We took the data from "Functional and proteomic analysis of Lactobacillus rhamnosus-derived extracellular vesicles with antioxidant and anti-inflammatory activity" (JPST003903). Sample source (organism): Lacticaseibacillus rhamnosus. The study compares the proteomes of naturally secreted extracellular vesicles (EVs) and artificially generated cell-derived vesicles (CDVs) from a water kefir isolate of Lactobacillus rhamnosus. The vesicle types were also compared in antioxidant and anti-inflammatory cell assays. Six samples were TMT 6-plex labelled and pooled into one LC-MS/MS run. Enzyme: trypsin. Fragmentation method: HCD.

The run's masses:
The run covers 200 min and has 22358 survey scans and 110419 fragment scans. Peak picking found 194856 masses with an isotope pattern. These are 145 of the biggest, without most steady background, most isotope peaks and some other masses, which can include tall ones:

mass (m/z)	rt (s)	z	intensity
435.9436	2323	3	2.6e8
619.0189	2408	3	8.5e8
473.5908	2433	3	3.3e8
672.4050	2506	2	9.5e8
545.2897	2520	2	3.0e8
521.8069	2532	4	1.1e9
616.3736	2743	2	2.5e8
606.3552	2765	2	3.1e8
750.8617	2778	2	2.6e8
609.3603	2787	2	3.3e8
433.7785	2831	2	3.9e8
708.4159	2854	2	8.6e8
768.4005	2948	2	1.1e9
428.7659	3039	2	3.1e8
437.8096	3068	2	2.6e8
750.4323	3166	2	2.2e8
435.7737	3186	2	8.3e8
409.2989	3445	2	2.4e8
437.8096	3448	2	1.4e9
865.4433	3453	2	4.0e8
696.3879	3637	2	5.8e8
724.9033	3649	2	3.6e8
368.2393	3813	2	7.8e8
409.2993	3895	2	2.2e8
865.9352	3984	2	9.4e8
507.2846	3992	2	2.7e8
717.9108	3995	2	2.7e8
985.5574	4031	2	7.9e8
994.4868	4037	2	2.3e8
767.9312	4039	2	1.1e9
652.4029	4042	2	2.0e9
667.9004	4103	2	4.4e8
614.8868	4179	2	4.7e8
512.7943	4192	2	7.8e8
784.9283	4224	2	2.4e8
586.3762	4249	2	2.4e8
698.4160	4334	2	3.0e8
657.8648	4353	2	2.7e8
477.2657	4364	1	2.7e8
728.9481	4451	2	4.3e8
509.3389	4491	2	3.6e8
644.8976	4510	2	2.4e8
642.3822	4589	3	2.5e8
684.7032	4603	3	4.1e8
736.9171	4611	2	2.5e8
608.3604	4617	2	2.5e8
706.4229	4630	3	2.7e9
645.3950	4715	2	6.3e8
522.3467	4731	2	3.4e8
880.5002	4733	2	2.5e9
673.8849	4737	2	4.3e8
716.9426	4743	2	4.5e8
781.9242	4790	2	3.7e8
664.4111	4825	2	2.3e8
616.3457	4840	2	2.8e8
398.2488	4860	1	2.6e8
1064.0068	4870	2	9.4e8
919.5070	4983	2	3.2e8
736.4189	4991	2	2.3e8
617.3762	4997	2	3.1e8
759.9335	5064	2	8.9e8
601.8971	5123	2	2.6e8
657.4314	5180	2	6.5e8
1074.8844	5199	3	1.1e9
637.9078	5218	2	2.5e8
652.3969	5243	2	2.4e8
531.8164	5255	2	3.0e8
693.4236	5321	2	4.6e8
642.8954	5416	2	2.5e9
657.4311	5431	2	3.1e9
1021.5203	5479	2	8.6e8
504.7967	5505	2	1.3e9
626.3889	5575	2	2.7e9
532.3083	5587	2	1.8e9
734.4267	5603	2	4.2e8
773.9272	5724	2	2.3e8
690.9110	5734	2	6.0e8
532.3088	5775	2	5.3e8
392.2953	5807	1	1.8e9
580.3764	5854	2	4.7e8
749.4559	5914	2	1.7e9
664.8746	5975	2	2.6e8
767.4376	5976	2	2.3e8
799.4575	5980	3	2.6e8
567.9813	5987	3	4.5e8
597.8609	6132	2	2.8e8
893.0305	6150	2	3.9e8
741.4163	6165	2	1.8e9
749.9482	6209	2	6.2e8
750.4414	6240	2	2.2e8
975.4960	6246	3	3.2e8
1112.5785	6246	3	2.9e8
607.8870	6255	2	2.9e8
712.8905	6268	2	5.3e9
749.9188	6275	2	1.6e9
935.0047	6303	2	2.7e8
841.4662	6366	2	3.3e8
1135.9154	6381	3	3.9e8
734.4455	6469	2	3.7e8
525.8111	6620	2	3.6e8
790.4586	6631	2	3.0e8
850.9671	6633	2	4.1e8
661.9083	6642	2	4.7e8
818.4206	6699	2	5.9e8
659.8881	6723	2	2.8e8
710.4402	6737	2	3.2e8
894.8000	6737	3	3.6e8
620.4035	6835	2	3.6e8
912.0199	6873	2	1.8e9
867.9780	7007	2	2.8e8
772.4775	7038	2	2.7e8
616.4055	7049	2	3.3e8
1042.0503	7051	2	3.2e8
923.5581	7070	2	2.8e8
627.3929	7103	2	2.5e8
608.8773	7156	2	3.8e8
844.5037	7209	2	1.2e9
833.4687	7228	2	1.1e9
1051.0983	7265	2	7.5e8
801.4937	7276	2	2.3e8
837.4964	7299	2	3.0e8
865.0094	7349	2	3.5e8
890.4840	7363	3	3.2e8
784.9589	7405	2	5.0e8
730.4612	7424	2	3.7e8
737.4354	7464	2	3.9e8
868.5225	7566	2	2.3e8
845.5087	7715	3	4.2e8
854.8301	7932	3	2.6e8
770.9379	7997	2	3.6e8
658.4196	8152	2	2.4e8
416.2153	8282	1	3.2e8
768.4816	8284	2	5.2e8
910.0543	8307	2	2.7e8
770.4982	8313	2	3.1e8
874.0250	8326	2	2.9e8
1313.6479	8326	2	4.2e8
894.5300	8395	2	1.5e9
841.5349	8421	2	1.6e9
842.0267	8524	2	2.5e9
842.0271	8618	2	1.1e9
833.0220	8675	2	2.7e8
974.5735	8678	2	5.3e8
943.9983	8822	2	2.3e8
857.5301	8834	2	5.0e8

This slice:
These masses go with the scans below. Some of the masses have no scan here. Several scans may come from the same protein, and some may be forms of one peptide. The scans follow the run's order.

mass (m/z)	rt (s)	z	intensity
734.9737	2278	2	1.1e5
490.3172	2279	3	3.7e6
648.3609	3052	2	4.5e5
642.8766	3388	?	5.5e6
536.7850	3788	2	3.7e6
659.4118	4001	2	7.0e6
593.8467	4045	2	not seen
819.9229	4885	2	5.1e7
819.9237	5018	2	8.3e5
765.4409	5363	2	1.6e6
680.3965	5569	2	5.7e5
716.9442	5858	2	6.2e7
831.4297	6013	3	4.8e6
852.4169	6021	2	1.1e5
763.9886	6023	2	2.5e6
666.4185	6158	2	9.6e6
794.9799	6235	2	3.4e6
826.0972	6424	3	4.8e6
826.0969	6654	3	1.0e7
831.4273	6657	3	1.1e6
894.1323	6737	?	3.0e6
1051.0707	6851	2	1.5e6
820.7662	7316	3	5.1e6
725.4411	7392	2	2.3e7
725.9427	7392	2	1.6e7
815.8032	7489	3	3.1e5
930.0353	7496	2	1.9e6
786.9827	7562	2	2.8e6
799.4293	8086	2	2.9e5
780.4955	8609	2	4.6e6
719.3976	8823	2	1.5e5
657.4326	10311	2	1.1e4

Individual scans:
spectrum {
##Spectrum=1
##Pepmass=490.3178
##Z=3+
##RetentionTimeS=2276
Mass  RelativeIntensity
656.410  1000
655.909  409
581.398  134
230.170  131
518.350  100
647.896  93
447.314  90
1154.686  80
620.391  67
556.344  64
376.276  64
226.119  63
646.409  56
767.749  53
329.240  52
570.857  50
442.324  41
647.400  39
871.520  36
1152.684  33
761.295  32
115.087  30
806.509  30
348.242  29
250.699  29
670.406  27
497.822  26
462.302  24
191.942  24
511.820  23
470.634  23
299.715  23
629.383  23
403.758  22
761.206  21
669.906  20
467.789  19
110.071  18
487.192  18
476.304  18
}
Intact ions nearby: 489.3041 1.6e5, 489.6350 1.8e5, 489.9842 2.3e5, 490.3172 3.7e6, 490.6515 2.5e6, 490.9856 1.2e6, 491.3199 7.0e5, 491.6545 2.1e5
Ranking:
1. (tmt)-VIRPQQAAK(tmt)	99%
Source protein: MarR family transcriptional regulator (BWR10_03455, A0A0E3D1S0)
Peak assignments: 230.170 [cleaved tag], 299.715 [b3(2+)], 329.240 [b1], 348.242 [b4(2+)], 376.276 [y1], 403.758 [b5-17(2+)], 442.324 [b2], 447.314 [y2], 467.789 [b6-17(2+)], 476.304 [b6(2+)], 511.820 [b7(2+)], 518.350 [y3], 570.857 [y8(2+)], 581.398 [b3-17], 629.383 [y4-17], 646.409 [y4], 806.509 [b5-17], 871.520 [y6]

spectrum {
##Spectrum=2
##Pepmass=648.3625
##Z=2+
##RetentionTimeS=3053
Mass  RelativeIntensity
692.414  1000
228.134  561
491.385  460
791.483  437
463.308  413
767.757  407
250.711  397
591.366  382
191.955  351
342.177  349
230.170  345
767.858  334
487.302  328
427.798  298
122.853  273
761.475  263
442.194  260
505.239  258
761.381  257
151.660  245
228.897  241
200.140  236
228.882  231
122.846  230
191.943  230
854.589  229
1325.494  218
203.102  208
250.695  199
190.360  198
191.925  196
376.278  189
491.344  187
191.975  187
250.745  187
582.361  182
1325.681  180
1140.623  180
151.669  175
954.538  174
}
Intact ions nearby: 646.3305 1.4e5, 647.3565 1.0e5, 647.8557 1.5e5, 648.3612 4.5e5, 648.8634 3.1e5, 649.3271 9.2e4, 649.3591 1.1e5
Ranking:
1. NLNYVTQSK(tmt)	99%
Source protein: MarR family transcriptional regulator (BWR10_03455, A0A0E3D1S0)
Peak assignments: 200.140 [a2], 228.134 [b2], 230.170 [cleaved tag], 342.177 [b3], 376.278 [y1], 463.308 [y2], 505.239 [b4], 591.366 [y3], 692.414 [y4], 791.483 [y5], 954.538 [y6]

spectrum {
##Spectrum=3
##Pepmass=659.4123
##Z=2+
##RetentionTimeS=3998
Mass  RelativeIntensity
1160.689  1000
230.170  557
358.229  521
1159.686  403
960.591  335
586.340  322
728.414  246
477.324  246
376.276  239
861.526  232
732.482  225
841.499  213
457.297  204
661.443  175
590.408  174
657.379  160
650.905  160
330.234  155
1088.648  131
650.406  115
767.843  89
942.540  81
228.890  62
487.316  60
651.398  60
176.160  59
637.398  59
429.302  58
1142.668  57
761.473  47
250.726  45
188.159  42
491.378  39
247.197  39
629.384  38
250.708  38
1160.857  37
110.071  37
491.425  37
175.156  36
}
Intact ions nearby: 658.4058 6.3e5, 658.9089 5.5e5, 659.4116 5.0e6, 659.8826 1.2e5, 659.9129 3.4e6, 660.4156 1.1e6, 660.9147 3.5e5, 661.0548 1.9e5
Ranking:
1. (tmt)-QVEAAITK(tmt)	99%
Source protein: MarR family transcriptional regulator (BWR10_03455, A0A0E3D1S0)
Peak assignments: 230.170 [cleaved tag], 330.234 [a1], 358.229 [b1], 376.276 [y1], 429.302 [a2], 457.297 [b2], 477.324 [y2], 586.340 [b3], 590.408 [y3], 629.384 [a4], 650.406 [precursor-18(2+)], 650.905 [precursor-18(2+) 13C], 657.379 [b4], 661.443 [y4], 728.414 [b5], 732.482 [y5], 841.499 [b6], 861.526 [y6], 942.540 [b7], 960.591 [y7]

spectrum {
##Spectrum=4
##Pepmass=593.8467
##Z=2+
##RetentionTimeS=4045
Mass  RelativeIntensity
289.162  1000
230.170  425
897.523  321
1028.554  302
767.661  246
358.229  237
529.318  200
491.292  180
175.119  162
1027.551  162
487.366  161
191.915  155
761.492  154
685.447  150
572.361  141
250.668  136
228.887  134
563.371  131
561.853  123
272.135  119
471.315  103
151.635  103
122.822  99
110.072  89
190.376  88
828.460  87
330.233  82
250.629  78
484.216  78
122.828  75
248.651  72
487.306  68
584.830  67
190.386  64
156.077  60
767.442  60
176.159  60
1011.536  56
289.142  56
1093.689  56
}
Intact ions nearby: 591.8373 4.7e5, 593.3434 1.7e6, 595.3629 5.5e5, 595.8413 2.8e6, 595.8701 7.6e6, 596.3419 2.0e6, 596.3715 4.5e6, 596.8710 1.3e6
Ranking:
1. (tmt)-QITLPDNR at M+1	99%
Source protein: GTPase HflX (hflX, A0AAP8J1B5)
Peak assignments: 175.119 [y1], 230.170 [cleaved tag], 272.135 [y2-17], 289.162 [y2], 330.233 [a1], 358.229 [b1], 471.315 [b2], 484.216 [y4-17], 572.361 [b3], 584.830 [precursor-17(2+)], 685.447 [b4], 828.460 [y7], 897.523 [b6]

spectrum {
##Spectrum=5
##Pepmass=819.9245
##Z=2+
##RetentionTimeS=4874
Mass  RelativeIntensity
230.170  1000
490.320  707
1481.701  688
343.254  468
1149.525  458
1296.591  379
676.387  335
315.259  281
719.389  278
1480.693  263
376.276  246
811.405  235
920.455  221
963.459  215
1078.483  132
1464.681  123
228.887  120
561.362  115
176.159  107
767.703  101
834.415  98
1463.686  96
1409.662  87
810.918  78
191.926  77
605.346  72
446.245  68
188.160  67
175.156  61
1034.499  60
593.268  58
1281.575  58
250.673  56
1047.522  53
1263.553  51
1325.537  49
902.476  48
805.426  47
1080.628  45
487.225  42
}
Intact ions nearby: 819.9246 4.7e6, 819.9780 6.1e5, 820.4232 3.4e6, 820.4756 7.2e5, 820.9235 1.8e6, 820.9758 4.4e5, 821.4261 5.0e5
Ranking:
1. (tmt)-IFADEDNDNK(tmt)	99%
Source protein: Large ribosomal subunit protein uL23 (rplW, J7MDS4)
Peak assignments: 230.170 [cleaved tag], 315.259 [a1], 343.254 [b1], 376.276 [y1], 490.320 [b2], 561.362 [b3], 605.346 [y3], 676.387 [b4], 719.389 [y4], 805.426 [b5], 810.918 [precursor-18(2+)], 811.405 [precursor-17(2+)], 834.415 [y5], 920.455 [b6], 963.459 [y6], 1034.499 [b7], 1078.483 [y7], 1149.525 [b8], 1296.591 [y9]

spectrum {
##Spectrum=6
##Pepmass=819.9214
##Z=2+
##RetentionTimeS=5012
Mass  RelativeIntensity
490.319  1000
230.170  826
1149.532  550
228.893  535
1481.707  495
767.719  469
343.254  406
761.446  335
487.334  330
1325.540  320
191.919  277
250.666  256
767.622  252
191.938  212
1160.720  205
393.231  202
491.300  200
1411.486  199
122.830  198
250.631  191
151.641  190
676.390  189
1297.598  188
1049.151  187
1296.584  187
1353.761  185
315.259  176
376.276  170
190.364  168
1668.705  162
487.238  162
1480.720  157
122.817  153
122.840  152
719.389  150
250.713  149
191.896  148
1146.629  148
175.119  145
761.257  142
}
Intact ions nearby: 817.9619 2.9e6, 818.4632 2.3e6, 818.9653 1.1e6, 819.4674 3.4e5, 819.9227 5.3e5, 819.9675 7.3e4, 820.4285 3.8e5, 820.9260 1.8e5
The same precursor as scan 5, but 2 min later. The peaks in common include that scan's b1, b2, b4, b8, y1, y4 and y9.
Ranking:
1. (tmt)-IFADEDNDNK(tmt)	99%
Source protein: Large ribosomal subunit protein uL23 (rplW, J7MDS4)
Peak assignments: 230.170 [cleaved tag], 315.259 [a1], 343.254 [b1], 376.276 [y1], 490.319 [b2], 676.390 [b4], 719.389 [y4], 1149.532 [b8], 1296.584 [y9], 1297.598 [y9 13C]

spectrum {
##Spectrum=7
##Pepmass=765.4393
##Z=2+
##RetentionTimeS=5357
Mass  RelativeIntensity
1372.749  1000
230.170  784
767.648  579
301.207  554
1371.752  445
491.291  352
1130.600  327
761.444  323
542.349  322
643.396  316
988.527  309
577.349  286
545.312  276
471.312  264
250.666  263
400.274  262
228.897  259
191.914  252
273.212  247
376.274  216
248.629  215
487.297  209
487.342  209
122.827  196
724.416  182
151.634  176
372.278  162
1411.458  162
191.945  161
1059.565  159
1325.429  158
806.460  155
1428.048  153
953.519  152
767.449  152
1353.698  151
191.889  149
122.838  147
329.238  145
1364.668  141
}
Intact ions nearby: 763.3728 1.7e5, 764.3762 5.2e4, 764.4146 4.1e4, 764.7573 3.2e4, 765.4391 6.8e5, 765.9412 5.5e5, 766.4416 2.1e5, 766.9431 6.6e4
Ranking:
1. (tmt)-AVAATYFGSGK(tmt)	99%
Source protein: GTPase HflX (hflX, A0AAP8J1B5)
Peak assignments: 230.170 [cleaved tag], 273.212 [a1], 301.207 [b1], 372.278 [a2], 376.274 [y1], 400.274 [b2], 471.312 [b3], 542.349 [b4], 577.349 [y4], 643.396 [b5], 724.416 [y5], 806.460 [b6], 953.519 [b7], 988.527 [y7], 1059.565 [y8], 1130.600 [y9]

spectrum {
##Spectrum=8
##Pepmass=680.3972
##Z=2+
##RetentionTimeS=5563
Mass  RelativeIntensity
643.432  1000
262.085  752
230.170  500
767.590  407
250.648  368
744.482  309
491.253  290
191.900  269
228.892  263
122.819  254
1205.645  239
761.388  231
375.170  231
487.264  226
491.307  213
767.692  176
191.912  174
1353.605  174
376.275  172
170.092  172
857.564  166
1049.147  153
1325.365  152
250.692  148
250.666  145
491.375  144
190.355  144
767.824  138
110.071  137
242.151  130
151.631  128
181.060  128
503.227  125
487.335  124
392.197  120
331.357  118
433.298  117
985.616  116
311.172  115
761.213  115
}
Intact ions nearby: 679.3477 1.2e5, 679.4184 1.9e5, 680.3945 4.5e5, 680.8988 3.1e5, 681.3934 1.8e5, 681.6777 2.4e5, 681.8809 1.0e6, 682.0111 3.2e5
Ranking:
1. NM(ox)LQLTPLGK(tmt)	99%
Source protein: MarR family transcriptional regulator (BWR10_03455, A0A0E3D1S0)
Peak assignments: 230.170 [cleaved tag], 262.085 [b2], 311.172 [b3-64], 375.170 [b3], 376.275 [y1], 433.298 [y2], 503.227 [b4], 643.432 [y4], 744.482 [y5], 857.564 [y6], 985.616 [y7]

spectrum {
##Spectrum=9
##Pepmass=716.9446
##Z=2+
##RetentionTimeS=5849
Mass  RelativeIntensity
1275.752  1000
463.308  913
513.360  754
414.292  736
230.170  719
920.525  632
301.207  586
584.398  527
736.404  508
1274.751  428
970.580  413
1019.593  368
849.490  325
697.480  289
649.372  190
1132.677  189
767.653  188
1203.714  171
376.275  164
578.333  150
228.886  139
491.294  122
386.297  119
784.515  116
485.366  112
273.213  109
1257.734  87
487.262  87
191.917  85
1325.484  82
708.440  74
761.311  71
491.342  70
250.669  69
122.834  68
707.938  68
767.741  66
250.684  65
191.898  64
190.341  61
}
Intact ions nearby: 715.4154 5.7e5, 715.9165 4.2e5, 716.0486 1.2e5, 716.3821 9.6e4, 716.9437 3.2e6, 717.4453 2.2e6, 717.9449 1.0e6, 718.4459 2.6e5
Ranking:
1. (tmt)-ALVALSADSK(tmt)	99%
Source protein: Large ribosomal subunit protein uL23 (rplW, J7MDS4)
Peak assignments: 230.170 [cleaved tag], 273.213 [a1], 301.207 [b1], 376.275 [y1], 386.297 [a2], 414.292 [b2], 463.308 [y2], 485.366 [a3], 513.360 [b3], 578.333 [y3], 584.398 [b4], 649.372 [y4], 697.480 [b5], 707.938 [precursor-18(2+)], 708.440 [precursor-18(2+) 13C], 736.404 [y5], 784.515 [b6], 849.490 [y6], 920.525 [y7], 970.580 [b8], 1019.593 [y8], 1132.677 [y9]

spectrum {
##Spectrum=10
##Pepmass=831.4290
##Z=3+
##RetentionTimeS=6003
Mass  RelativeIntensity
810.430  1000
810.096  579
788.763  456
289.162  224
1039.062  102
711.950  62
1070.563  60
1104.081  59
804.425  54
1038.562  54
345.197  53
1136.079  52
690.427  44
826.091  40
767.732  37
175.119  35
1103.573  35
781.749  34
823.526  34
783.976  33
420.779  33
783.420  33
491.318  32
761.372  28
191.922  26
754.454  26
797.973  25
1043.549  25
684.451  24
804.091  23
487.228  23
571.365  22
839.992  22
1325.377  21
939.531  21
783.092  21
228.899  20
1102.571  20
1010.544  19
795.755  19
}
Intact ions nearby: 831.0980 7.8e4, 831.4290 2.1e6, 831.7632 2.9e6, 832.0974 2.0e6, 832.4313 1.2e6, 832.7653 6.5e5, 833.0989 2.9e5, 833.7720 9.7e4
Ranking:
1. (tmt)-DIILRPIVTEQSM(ox)AEM(ox)DNR	99%
Source protein: Large ribosomal subunit protein uL23 (rplW, J7MDS4)
Peak assignments: 175.119 [y1], 289.162 [y2], 345.197 [b1], 420.779 [b5(2+)], 487.228 [y4-64], 571.365 [b3], 684.451 [b4], 690.427 [b10(2+)], 754.454 [b11(2+)], 797.973 [b12(2+)], 810.096 [precursor-64(3+)], 810.430 [precursor-64(3+) 13C], 823.526 [b5-17], 1102.571 [b17(2+)]

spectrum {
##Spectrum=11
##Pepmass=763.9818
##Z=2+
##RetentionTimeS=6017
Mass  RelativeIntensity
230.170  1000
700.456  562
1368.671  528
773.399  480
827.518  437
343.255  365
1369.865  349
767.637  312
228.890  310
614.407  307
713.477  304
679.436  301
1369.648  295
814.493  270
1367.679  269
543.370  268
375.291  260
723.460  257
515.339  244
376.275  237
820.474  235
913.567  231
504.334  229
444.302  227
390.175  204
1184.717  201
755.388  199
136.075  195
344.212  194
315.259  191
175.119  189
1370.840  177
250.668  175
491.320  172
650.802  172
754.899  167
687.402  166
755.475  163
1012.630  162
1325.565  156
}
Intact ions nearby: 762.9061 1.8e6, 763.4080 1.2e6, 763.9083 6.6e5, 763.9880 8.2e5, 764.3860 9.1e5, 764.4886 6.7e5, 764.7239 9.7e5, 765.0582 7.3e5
Ranking:
1. (tmt)-ITAVVNPVQK(tmt)	90%
Source protein: GTPase HflX (hflX, A0AAP8J1B5)
Peak assignments: 230.170 [cleaved tag], 315.259 [a1], 343.255 [b1], 376.275 [y1], 444.302 [b2], 504.334 [y2], 515.339 [b3], 614.407 [b4], 700.456 [y4], 713.477 [b5], 755.475 [precursor-17(2+)], 814.493 [y5], 827.518 [b6], 913.567 [y6], 1012.630 [y7], 1184.717 [y9]

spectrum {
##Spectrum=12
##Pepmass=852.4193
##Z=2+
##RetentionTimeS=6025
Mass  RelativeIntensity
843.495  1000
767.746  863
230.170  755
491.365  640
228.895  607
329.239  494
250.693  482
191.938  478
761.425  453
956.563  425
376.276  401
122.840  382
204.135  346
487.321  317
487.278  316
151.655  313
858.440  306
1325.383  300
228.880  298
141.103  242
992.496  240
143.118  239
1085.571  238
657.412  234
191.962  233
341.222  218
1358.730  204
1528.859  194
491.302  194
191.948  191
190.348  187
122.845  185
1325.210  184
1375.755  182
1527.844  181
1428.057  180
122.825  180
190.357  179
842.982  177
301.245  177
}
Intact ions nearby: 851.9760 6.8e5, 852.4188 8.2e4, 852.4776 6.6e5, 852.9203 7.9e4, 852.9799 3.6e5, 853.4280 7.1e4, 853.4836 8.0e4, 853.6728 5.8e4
Ranking: unassigned

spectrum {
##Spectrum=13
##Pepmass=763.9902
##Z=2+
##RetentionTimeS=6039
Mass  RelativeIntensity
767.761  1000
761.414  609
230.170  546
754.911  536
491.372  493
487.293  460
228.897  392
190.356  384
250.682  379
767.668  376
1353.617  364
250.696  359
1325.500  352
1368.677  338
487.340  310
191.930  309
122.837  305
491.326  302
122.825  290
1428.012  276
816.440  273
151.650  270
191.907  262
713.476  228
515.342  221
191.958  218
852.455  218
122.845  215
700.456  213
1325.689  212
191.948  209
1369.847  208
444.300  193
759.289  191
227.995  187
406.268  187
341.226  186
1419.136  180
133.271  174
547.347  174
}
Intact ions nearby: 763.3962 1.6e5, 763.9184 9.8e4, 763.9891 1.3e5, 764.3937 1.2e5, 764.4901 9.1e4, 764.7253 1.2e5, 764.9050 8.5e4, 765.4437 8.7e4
Same precursor as scan 11 and at about the same time. Shared peaks include scan 11's b2, b3, b5 and y4.
Ranking:
1. (tmt)-ITAVVNPVQK(tmt)	90%
Source protein: GTPase HflX (hflX, A0AAP8J1B5)
Peak assignments: 230.170 [cleaved tag], 444.300 [b2], 487.340 [a3], 515.342 [b3], 700.456 [y4], 713.476 [b5]

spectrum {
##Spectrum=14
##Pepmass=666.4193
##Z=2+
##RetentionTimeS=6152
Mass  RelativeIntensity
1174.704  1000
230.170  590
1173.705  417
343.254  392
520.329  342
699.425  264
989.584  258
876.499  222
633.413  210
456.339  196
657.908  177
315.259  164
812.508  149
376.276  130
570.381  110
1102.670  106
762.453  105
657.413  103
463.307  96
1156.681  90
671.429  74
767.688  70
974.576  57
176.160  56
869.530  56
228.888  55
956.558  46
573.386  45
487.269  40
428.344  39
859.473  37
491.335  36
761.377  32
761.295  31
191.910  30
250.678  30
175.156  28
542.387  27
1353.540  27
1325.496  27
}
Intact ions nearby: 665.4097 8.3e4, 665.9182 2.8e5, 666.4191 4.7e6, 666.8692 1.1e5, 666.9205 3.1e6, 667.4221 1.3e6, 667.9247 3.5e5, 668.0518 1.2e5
Ranking:
1. (tmt)-LLNEIGSK(tmt)	99%
Source protein: MarR family transcriptional regulator (BWR10_03455, A0A0E3D1S0)
Peak assignments: 230.170 [cleaved tag], 315.259 [a1], 343.254 [b1], 376.276 [y1], 428.344 [a2], 456.339 [b2], 463.307 [y2], 520.329 [y3], 542.387 [a3], 570.381 [b3], 633.413 [y4], 657.413 [precursor-18(2+)], 657.908 [precursor-17(2+)], 671.429 [a4], 699.425 [b4], 762.453 [y5], 812.508 [b5], 859.473 [y6-17], 869.530 [b6], 876.499 [y6], 956.558 [b7], 989.584 [y7]

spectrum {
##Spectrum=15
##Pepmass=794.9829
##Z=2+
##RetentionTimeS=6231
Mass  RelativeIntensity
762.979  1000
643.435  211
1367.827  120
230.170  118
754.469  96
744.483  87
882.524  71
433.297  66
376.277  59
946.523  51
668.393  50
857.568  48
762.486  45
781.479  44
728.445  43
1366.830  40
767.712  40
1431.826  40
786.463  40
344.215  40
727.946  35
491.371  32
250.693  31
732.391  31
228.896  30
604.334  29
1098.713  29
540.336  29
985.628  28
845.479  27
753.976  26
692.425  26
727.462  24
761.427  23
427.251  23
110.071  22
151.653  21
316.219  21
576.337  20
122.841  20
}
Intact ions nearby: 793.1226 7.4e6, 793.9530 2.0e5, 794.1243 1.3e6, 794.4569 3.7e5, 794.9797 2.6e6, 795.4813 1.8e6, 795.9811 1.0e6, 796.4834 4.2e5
Compared with scan 8, this peptide measures about 229.17 Da heavier. Shared peaks include scan 8's y1, y2, y4, y5, y6 and y7. Moved by the same mass: scan 8's b3 to 604.334, b4 to 732.391.
Ranking:
1. (tmt)-NM(ox)LQLTPLGK(tmt)	99%
Source protein: MarR family transcriptional regulator (BWR10_03455, A0A0E3D1S0)
Peak assignments: 230.170 [cleaved tag], 316.219 [a1], 344.215 [b1], 376.277 [y1], 427.251 [b2-64], 433.297 [y2], 540.336 [b3-64], 576.337 [a3], 604.334 [b3], 643.435 [y4], 668.393 [b4-64], 727.462 [y5-17], 732.391 [b4], 744.483 [y5], 762.979 [precursor-64(2+)], 781.479 [b5-64], 786.463 [precursor-17(2+)], 845.479 [b5], 857.568 [y6], 882.524 [b6-64], 946.523 [b6], 985.628 [y7], 1098.713 [y8]

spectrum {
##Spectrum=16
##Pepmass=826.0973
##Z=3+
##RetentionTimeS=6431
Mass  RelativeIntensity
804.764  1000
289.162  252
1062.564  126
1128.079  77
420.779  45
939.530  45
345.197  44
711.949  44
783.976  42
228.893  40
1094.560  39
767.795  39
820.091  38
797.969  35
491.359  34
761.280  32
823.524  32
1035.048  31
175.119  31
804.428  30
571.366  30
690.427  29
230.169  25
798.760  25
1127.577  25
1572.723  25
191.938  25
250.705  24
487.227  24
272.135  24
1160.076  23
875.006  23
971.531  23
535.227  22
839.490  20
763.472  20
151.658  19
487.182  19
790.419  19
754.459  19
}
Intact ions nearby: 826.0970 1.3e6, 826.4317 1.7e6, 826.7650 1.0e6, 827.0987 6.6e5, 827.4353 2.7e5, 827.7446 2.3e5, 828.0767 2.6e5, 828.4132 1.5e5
Relative to scan 10, the neutral mass is about 16.00 Da lighter. Recurring here: that scan's b1, b3, b5(2+), b10(2+), b11(2+), b12(2+), y1 and y2. Shifted by that mass, divided by the ion's charge: that scan's b17(2+) to 1094.560.
Ranking:
1. (tmt)-DIILRPIVTEQSM(ox)AEMDNR	98%
Source protein: Large ribosomal subunit protein uL23 (rplW, J7MDS4)
Peak assignments: 175.119 [y1], 230.169 [cleaved tag], 272.135 [y2-17], 289.162 [y2], 345.197 [b1], 420.779 [b5(2+)], 535.227 [y4], 571.366 [b3], 690.427 [b10(2+)], 754.459 [b11(2+)], 797.969 [b12(2+)], 804.764 [precursor-64(3+)], 820.091 [precursor-18(3+)], 823.524 [b5-17], 971.531 [b15(2+)], 1094.560 [b17(2+)], 1572.723 [y14-64]

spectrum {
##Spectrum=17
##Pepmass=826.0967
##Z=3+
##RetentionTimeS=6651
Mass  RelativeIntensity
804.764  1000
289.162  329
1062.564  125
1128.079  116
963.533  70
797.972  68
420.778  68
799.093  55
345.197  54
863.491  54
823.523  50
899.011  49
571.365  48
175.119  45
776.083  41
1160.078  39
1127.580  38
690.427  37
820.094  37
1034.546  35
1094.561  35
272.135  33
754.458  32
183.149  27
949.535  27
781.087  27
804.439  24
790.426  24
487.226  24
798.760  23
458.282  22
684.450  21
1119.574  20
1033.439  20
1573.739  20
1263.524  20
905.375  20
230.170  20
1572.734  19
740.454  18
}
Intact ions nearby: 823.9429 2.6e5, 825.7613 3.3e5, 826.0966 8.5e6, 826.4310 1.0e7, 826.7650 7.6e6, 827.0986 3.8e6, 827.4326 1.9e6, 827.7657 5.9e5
The same precursor as scan 16, but 4 min later. A modification may sit on another residue here, which would move the fragments between the two sites. Recurring here: scan 16's b3, b5(2+), b10(2+), b11(2+), b12(2+), b17(2+), y1 and y2.
Ranking:
1. (tmt)-DIILRPIVTEQSMAEM(ox)DNR	99%
Source protein: Large ribosomal subunit protein uL23 (rplW, J7MDS4)
Peak assignments: 175.119 [y1], 230.170 [cleaved tag], 272.135 [y2-17], 289.162 [y2], 345.197 [b1], 420.778 [b5(2+)], 458.282 [b2], 487.226 [y4-64], 571.365 [b3], 684.450 [b4], 690.427 [b10(2+)], 754.458 [b11(2+)], 797.972 [b12(2+)], 804.764 [precursor-64(3+)], 820.094 [precursor-18(3+)], 823.523 [b5-17], 863.491 [b13(2+)], 899.011 [b14(2+)], 905.375 [y8-64], 963.533 [b15(2+)], 1033.439 [y9-64], 1094.561 [b17(2+)], 1263.524 [y11-64], 1572.734 [y14-64], 1573.739 [y14-64 13C]

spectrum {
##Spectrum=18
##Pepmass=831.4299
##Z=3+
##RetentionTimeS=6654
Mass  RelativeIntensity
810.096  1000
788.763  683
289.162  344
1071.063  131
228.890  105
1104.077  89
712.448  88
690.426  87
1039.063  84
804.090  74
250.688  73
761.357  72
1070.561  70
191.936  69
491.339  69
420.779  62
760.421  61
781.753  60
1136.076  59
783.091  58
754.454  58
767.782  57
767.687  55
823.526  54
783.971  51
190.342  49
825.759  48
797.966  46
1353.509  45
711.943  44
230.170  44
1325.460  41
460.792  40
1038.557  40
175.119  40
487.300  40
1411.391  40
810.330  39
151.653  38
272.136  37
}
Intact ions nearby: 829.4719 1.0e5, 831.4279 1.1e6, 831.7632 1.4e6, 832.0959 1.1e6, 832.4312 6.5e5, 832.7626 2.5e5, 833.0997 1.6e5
The same precursor as scan 10, but 11 min later. Shared peaks include that scan's b5(2+), b10(2+), b11(2+), b12(2+), y1 and y2.
Ranking:
1. (tmt)-DIILRPIVTEQSM(ox)AEM(ox)DNR	90%
Source protein: Large ribosomal subunit protein uL23 (rplW, J7MDS4)
Peak assignments: 175.119 [y1], 230.170 [cleaved tag], 272.136 [y2-17], 289.162 [y2], 420.779 [b5(2+)], 460.792 [b6-17(2+)], 690.426 [b10(2+)], 754.454 [b11(2+)], 797.966 [b12(2+)], 810.096 [precursor-64(3+)], 823.526 [b5-17], 825.759 [precursor-17(3+)]

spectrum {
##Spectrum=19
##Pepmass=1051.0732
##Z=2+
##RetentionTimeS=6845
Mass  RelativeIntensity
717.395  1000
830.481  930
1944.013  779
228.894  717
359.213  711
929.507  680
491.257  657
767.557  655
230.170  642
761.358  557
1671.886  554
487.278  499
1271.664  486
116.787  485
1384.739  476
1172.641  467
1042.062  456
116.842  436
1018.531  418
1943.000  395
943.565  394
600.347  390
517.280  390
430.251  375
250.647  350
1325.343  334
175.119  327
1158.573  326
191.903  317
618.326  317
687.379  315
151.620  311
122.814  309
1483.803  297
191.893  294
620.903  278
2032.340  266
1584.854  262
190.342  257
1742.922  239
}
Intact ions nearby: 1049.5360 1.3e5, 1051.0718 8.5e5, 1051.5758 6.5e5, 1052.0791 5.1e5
Ranking:
1. (tmt)-EASTVIINDELSPSQLR	99%
Source protein: GTPase HflX (hflX, A0AAP8J1B5)
Peak assignments: 175.119 [y1], 230.170 [cleaved tag], 359.213 [b1], 430.251 [b2], 517.280 [b3], 600.347 [y5], 618.326 [b4], 687.379 [y6], 717.395 [b5], 830.481 [b6], 929.507 [y8], 943.565 [b7], 1042.062 [precursor-18(2+)], 1158.573 [y10], 1172.641 [b9], 1271.664 [y11], 1384.739 [y12], 1483.803 [y13], 1584.854 [y14], 1671.886 [y15], 1742.922 [y16]

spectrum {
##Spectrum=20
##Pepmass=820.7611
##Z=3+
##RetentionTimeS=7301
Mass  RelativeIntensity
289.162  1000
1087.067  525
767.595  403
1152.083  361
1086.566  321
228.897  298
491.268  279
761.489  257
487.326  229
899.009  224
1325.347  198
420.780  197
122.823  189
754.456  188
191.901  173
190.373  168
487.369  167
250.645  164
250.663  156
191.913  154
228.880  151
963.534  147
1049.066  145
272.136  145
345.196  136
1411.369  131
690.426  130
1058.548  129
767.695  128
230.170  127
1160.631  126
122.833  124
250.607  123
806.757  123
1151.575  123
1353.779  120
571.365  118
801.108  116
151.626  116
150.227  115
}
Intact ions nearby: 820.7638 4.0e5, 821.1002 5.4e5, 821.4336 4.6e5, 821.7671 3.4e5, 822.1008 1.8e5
Relative to scan 17, the neutral mass is about 16.01 Da lighter. Recurring here: that scan's b1, b3, b5(2+), b10(2+), b11(2+), b14(2+), b15(2+) and y2. Moved by the same mass, divided by the ion's charge: scan 17's b17(2+) to 1086.566.
Ranking:
1. (tmt)-DIILRPIVTEQSMAEMDNR	90%
Source protein: Large ribosomal subunit protein uL23 (rplW, J7MDS4)
Peak assignments: 230.170 [cleaved tag], 272.136 [y2-17], 289.162 [y2], 345.196 [b1], 420.780 [b5(2+)], 571.365 [b3], 690.426 [b10(2+)], 754.456 [b11(2+)], 899.009 [b14(2+)], 963.534 [b15(2+)], 1058.548 [y18(2+)], 1086.566 [b17(2+)], 1087.067 [b17(2+) 13C]

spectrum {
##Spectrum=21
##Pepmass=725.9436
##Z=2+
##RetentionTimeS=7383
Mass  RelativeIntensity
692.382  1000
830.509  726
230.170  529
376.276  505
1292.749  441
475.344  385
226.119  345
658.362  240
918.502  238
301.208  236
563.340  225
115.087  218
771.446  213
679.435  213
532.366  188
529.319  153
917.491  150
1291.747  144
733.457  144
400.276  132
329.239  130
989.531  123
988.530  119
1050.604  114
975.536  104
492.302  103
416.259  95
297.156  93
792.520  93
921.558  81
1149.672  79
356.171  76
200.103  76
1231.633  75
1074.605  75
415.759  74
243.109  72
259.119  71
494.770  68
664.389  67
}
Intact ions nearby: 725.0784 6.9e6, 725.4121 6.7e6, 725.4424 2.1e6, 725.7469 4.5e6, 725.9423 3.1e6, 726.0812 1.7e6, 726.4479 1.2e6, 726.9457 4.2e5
Ranking:
1. (tmt)-AVEEIFGVK(tmt) at M+1	99%
Source protein: Large ribosomal subunit protein uL23 (rplW, J7MDS4)
Peak assignments: 230.170 [cleaved tag], 301.208 [b1], 376.276 [y1], 400.276 [b2], 475.344 [y2], 529.319 [b3], 532.366 [y3], 658.362 [b4], 679.435 [y4], 771.446 [b5], 792.520 [y5], 921.558 [y6], 975.536 [b7], 1050.604 [y7], 1074.605 [b8], 1149.672 [y8]

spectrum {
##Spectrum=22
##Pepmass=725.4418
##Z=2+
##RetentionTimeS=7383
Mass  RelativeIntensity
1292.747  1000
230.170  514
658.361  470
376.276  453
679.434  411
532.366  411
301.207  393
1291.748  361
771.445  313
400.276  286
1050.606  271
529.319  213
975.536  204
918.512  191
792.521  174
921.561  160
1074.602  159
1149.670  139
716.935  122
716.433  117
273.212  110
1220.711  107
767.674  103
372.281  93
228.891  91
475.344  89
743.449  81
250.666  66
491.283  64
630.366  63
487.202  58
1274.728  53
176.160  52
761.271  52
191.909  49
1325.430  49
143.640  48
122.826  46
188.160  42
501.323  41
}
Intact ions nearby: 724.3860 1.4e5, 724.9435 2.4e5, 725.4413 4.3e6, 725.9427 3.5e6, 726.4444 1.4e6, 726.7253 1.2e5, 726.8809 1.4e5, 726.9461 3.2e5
Ranking:
1. (tmt)-AVEEIFGVK(tmt)	99%
Source protein: Large ribosomal subunit protein uL23 (rplW, J7MDS4)
Peak assignments: 230.170 [cleaved tag], 273.212 [a1], 301.207 [b1], 372.281 [a2], 376.276 [y1], 400.276 [b2], 475.344 [y2], 501.323 [a3], 529.319 [b3], 532.366 [y3], 630.366 [a4], 658.361 [b4], 679.434 [y4], 716.433 [precursor-18(2+)], 716.935 [precursor-18(2+) 13C], 743.449 [a5], 771.445 [b5], 792.521 [y5], 918.512 [b6], 921.561 [y6], 975.536 [b7], 1050.606 [y7], 1074.602 [b8], 1149.670 [y8]

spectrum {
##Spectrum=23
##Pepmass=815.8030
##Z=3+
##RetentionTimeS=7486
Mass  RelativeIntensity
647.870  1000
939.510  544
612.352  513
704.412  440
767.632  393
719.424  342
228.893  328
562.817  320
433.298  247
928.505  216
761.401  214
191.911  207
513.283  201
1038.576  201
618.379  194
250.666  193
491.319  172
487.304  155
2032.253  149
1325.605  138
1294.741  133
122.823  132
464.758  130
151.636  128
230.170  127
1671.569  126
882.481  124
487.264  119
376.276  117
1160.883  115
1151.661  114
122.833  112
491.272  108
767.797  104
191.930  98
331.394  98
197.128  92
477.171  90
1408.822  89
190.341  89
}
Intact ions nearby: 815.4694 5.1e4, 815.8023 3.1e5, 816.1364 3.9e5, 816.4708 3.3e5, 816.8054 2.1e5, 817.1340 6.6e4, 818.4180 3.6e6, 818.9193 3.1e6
Ranking:
1. (tmt)-REDNAIPVVALVGYTNAGK(tmt)	99%
Source protein: GTPase HflX (hflX, A0AAP8J1B5)
Peak assignments: 197.128 [PV internal], 230.170 [cleaved tag], 376.276 [y1], 433.298 [y2], 464.758 [b6(2+)], 487.304 [y3-17], 513.283 [b7(2+)], 562.817 [b8(2+)], 612.352 [b9(2+)], 618.379 [y4], 647.870 [b10(2+)], 704.412 [b11(2+)], 719.424 [y5], 882.481 [y6], 928.505 [b6], 939.510 [y7], 1038.576 [y8], 1151.661 [y9], 1294.741 [b10]

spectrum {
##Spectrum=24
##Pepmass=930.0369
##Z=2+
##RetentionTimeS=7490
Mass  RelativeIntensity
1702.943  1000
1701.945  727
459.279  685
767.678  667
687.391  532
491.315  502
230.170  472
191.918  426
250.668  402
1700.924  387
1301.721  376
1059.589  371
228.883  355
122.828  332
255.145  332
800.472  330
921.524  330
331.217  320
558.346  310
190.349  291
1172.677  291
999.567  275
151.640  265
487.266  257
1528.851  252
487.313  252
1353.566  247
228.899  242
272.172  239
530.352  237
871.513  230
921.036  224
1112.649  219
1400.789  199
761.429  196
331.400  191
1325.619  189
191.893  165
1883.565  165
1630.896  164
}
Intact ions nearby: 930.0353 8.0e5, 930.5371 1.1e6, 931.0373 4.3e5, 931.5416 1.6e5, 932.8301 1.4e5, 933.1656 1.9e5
Ranking:
1. (tmt)-TQVEIAQLQYALPR	99%
Source protein: GTPase HflX (hflX, A0AAP8J1B5)
Peak assignments: 230.170 [cleaved tag], 255.145 [y2-17], 272.172 [y2], 331.217 [b1], 459.279 [b2], 530.352 [a3], 558.346 [b3], 687.391 [b4], 800.472 [b5], 871.513 [b6], 921.036 [precursor-18(2+)], 921.524 [precursor-17(2+)], 999.567 [b7], 1059.589 [y9], 1112.649 [b8], 1172.677 [y10], 1301.721 [y11], 1400.789 [y12], 1528.851 [y13]

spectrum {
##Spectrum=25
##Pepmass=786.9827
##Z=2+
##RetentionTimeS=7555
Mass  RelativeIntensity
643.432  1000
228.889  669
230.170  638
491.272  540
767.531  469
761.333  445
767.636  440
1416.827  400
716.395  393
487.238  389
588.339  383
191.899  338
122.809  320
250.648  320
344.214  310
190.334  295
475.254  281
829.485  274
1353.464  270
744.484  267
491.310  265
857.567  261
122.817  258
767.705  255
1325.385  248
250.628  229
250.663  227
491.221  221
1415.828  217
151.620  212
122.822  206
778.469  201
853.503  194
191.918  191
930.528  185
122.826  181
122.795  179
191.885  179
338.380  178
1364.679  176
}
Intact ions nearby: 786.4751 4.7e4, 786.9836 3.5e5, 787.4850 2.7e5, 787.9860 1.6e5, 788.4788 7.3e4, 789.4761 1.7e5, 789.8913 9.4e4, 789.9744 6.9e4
Relative to scan 15, this peptide measures about 16.00 Da lighter. The peaks in common include that scan's b1, y4, y5 and y6. Shifted by that mass: scan 15's b3 to 588.339, b4 to 716.395, b5 to 829.485, b6 to 930.528.
Ranking:
1. (tmt)-NMLQLTPLGK(tmt)	99%
Source protein: MarR family transcriptional regulator (BWR10_03455, A0A0E3D1S0)
Peak assignments: 230.170 [cleaved tag], 344.214 [b1], 475.254 [b2], 588.339 [b3], 643.432 [y4], 716.395 [b4], 744.484 [y5], 778.469 [precursor-17(2+)], 829.485 [b5], 857.567 [y6], 930.528 [b6]

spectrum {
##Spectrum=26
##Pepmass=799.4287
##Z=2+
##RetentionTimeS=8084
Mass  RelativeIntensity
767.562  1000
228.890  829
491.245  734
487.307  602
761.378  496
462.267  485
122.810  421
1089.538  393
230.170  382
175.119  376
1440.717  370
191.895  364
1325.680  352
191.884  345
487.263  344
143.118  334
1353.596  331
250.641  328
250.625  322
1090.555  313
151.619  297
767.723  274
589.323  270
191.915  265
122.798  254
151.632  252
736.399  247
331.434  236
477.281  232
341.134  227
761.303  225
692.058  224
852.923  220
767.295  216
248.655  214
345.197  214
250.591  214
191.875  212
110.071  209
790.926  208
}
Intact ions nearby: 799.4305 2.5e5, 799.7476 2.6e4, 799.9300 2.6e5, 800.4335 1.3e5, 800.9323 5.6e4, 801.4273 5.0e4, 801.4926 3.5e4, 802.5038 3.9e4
Ranking:
1. (tmt)-DMLFATLDTSVR	90%
Source protein: GTPase HflX (hflX, A0AAP8J1B5)
Peak assignments: 175.119 [y1], 230.170 [cleaved tag], 345.197 [b1], 462.267 [y4], 589.323 [b3]

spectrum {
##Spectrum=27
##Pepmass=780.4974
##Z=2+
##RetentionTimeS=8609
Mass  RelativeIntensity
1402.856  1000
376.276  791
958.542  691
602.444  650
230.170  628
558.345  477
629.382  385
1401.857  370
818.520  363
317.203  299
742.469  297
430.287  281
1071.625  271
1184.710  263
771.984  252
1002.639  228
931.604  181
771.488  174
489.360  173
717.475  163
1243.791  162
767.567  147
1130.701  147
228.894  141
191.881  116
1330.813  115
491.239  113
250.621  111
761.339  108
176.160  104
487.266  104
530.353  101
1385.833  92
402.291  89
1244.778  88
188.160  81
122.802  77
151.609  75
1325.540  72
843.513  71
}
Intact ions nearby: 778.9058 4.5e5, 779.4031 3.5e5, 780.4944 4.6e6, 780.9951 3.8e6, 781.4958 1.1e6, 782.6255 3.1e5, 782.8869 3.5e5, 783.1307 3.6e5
Ranking:
1. (tmt)-SLQALTDLIK(tmt)	99%
Source protein: GTPase HflX (hflX, A0AAP8J1B5)
Peak assignments: 230.170 [cleaved tag], 317.203 [b1], 376.276 [y1], 402.291 [a2], 430.287 [b2], 489.360 [y2], 530.353 [a3], 558.345 [b3], 602.444 [y3], 629.382 [b4], 717.475 [y4], 742.469 [b5], 771.488 [precursor-18(2+)], 771.984 [precursor-17(2+)], 818.520 [y5], 843.513 [b6], 931.604 [y6], 958.542 [b7], 1002.639 [y7], 1071.625 [b8], 1130.701 [y8], 1184.710 [b9], 1243.791 [y9]

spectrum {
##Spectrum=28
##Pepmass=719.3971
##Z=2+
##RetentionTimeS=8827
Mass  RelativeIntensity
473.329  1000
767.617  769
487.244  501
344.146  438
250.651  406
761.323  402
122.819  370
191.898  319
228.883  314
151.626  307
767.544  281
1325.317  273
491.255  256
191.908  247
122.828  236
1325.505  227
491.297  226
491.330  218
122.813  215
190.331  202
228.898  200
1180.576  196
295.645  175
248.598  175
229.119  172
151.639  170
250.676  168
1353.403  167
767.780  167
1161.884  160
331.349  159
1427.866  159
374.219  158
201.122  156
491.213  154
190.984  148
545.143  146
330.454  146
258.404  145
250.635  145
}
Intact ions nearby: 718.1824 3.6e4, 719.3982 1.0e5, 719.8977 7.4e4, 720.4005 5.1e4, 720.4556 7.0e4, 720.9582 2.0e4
Ranking: unidentified

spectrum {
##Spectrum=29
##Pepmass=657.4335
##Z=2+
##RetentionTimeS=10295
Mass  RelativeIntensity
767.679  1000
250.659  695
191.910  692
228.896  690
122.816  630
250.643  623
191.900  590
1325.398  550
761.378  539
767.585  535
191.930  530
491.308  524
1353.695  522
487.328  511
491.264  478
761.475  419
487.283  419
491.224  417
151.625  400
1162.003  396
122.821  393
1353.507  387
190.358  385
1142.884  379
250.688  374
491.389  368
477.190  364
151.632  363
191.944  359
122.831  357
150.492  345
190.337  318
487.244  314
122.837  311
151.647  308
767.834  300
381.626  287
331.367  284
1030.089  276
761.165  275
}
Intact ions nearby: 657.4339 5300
Ranking: no peptide assigned

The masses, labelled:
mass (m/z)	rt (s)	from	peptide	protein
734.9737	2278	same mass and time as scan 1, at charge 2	(tmt)-VIRPQQAAK(tmt)	MarR family transcriptional regulator (A0A0E3D1S0)
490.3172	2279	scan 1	(tmt)-VIRPQQAAK(tmt)	MarR family transcriptional regulator (A0A0E3D1S0)
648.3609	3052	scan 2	NLNYVTQSK(tmt)	MarR family transcriptional regulator (A0A0E3D1S0)
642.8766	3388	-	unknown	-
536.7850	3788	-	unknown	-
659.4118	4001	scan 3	(tmt)-QVEAAITK(tmt)	MarR family transcriptional regulator (A0A0E3D1S0)
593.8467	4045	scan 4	(tmt)-QITLPDNR at M+1	hflX
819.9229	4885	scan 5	(tmt)-IFADEDNDNK(tmt)	rplW
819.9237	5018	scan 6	(tmt)-IFADEDNDNK(tmt)	rplW
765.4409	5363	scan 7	(tmt)-AVAATYFGSGK(tmt)	hflX
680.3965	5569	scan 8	NM(ox)LQLTPLGK(tmt)	MarR family transcriptional regulator (A0A0E3D1S0)
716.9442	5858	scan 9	(tmt)-ALVALSADSK(tmt)	rplW
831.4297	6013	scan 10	(tmt)-DIILRPIVTEQSM(ox)AEM(ox)DNR	rplW
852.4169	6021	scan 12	unknown	-
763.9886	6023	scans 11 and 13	(tmt)-ITAVVNPVQK(tmt)	hflX
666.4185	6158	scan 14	(tmt)-LLNEIGSK(tmt)	MarR family transcriptional regulator (A0A0E3D1S0)
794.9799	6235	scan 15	(tmt)-NM(ox)LQLTPLGK(tmt)	MarR family transcriptional regulator (A0A0E3D1S0)
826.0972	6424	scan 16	(tmt)-DIILRPIVTEQSM(ox)AEMDNR	rplW
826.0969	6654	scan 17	(tmt)-DIILRPIVTEQSMAEM(ox)DNR	rplW
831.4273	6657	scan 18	(tmt)-DIILRPIVTEQSM(ox)AEM(ox)DNR	rplW
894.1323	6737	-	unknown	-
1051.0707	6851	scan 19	(tmt)-EASTVIINDELSPSQLR	hflX
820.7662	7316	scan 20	(tmt)-DIILRPIVTEQSMAEMDNR	rplW
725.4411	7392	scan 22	(tmt)-AVEEIFGVK(tmt)	rplW
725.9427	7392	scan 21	(tmt)-AVEEIFGVK(tmt) at M+1	rplW
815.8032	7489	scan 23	(tmt)-REDNAIPVVALVGYTNAGK(tmt)	hflX
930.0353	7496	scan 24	(tmt)-TQVEIAQLQYALPR	hflX
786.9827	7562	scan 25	(tmt)-NMLQLTPLGK(tmt)	MarR family transcriptional regulator (A0A0E3D1S0)
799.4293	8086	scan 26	(tmt)-DMLFATLDTSVR	hflX
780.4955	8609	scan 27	(tmt)-SLQALTDLIK(tmt)	hflX
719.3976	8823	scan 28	unknown	-
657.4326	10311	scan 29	unknown	-

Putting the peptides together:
- Scans 1, 2, 3, 8, 14, 15 and 25: 5 peptides of MarR family transcriptional regulator (BWR10_03455, A0A0E3D1S0). These scans cover residues 76-84, 92-109 and 133-149 of its 152 residues.
- Scans 4, 7, 11, 13, 19, 23, 24, 26 and 27: 8 peptides of GTPase HflX (hflX, A0AAP8J1B5). These scans cover residues 55-65, 77-93, 125-138, 198-216, 240-259, 358-367 and 410-419 of its 431 residues.
- Scans 5, 6, 9, 10, 16, 17, 18, 20, 21 and 22: 4 peptides of Large ribosomal subunit protein uL23 (rplW, J7MDS4). These scans cover residues 5-23, 41-49, 78-87 and 91-100 of its 100 residues.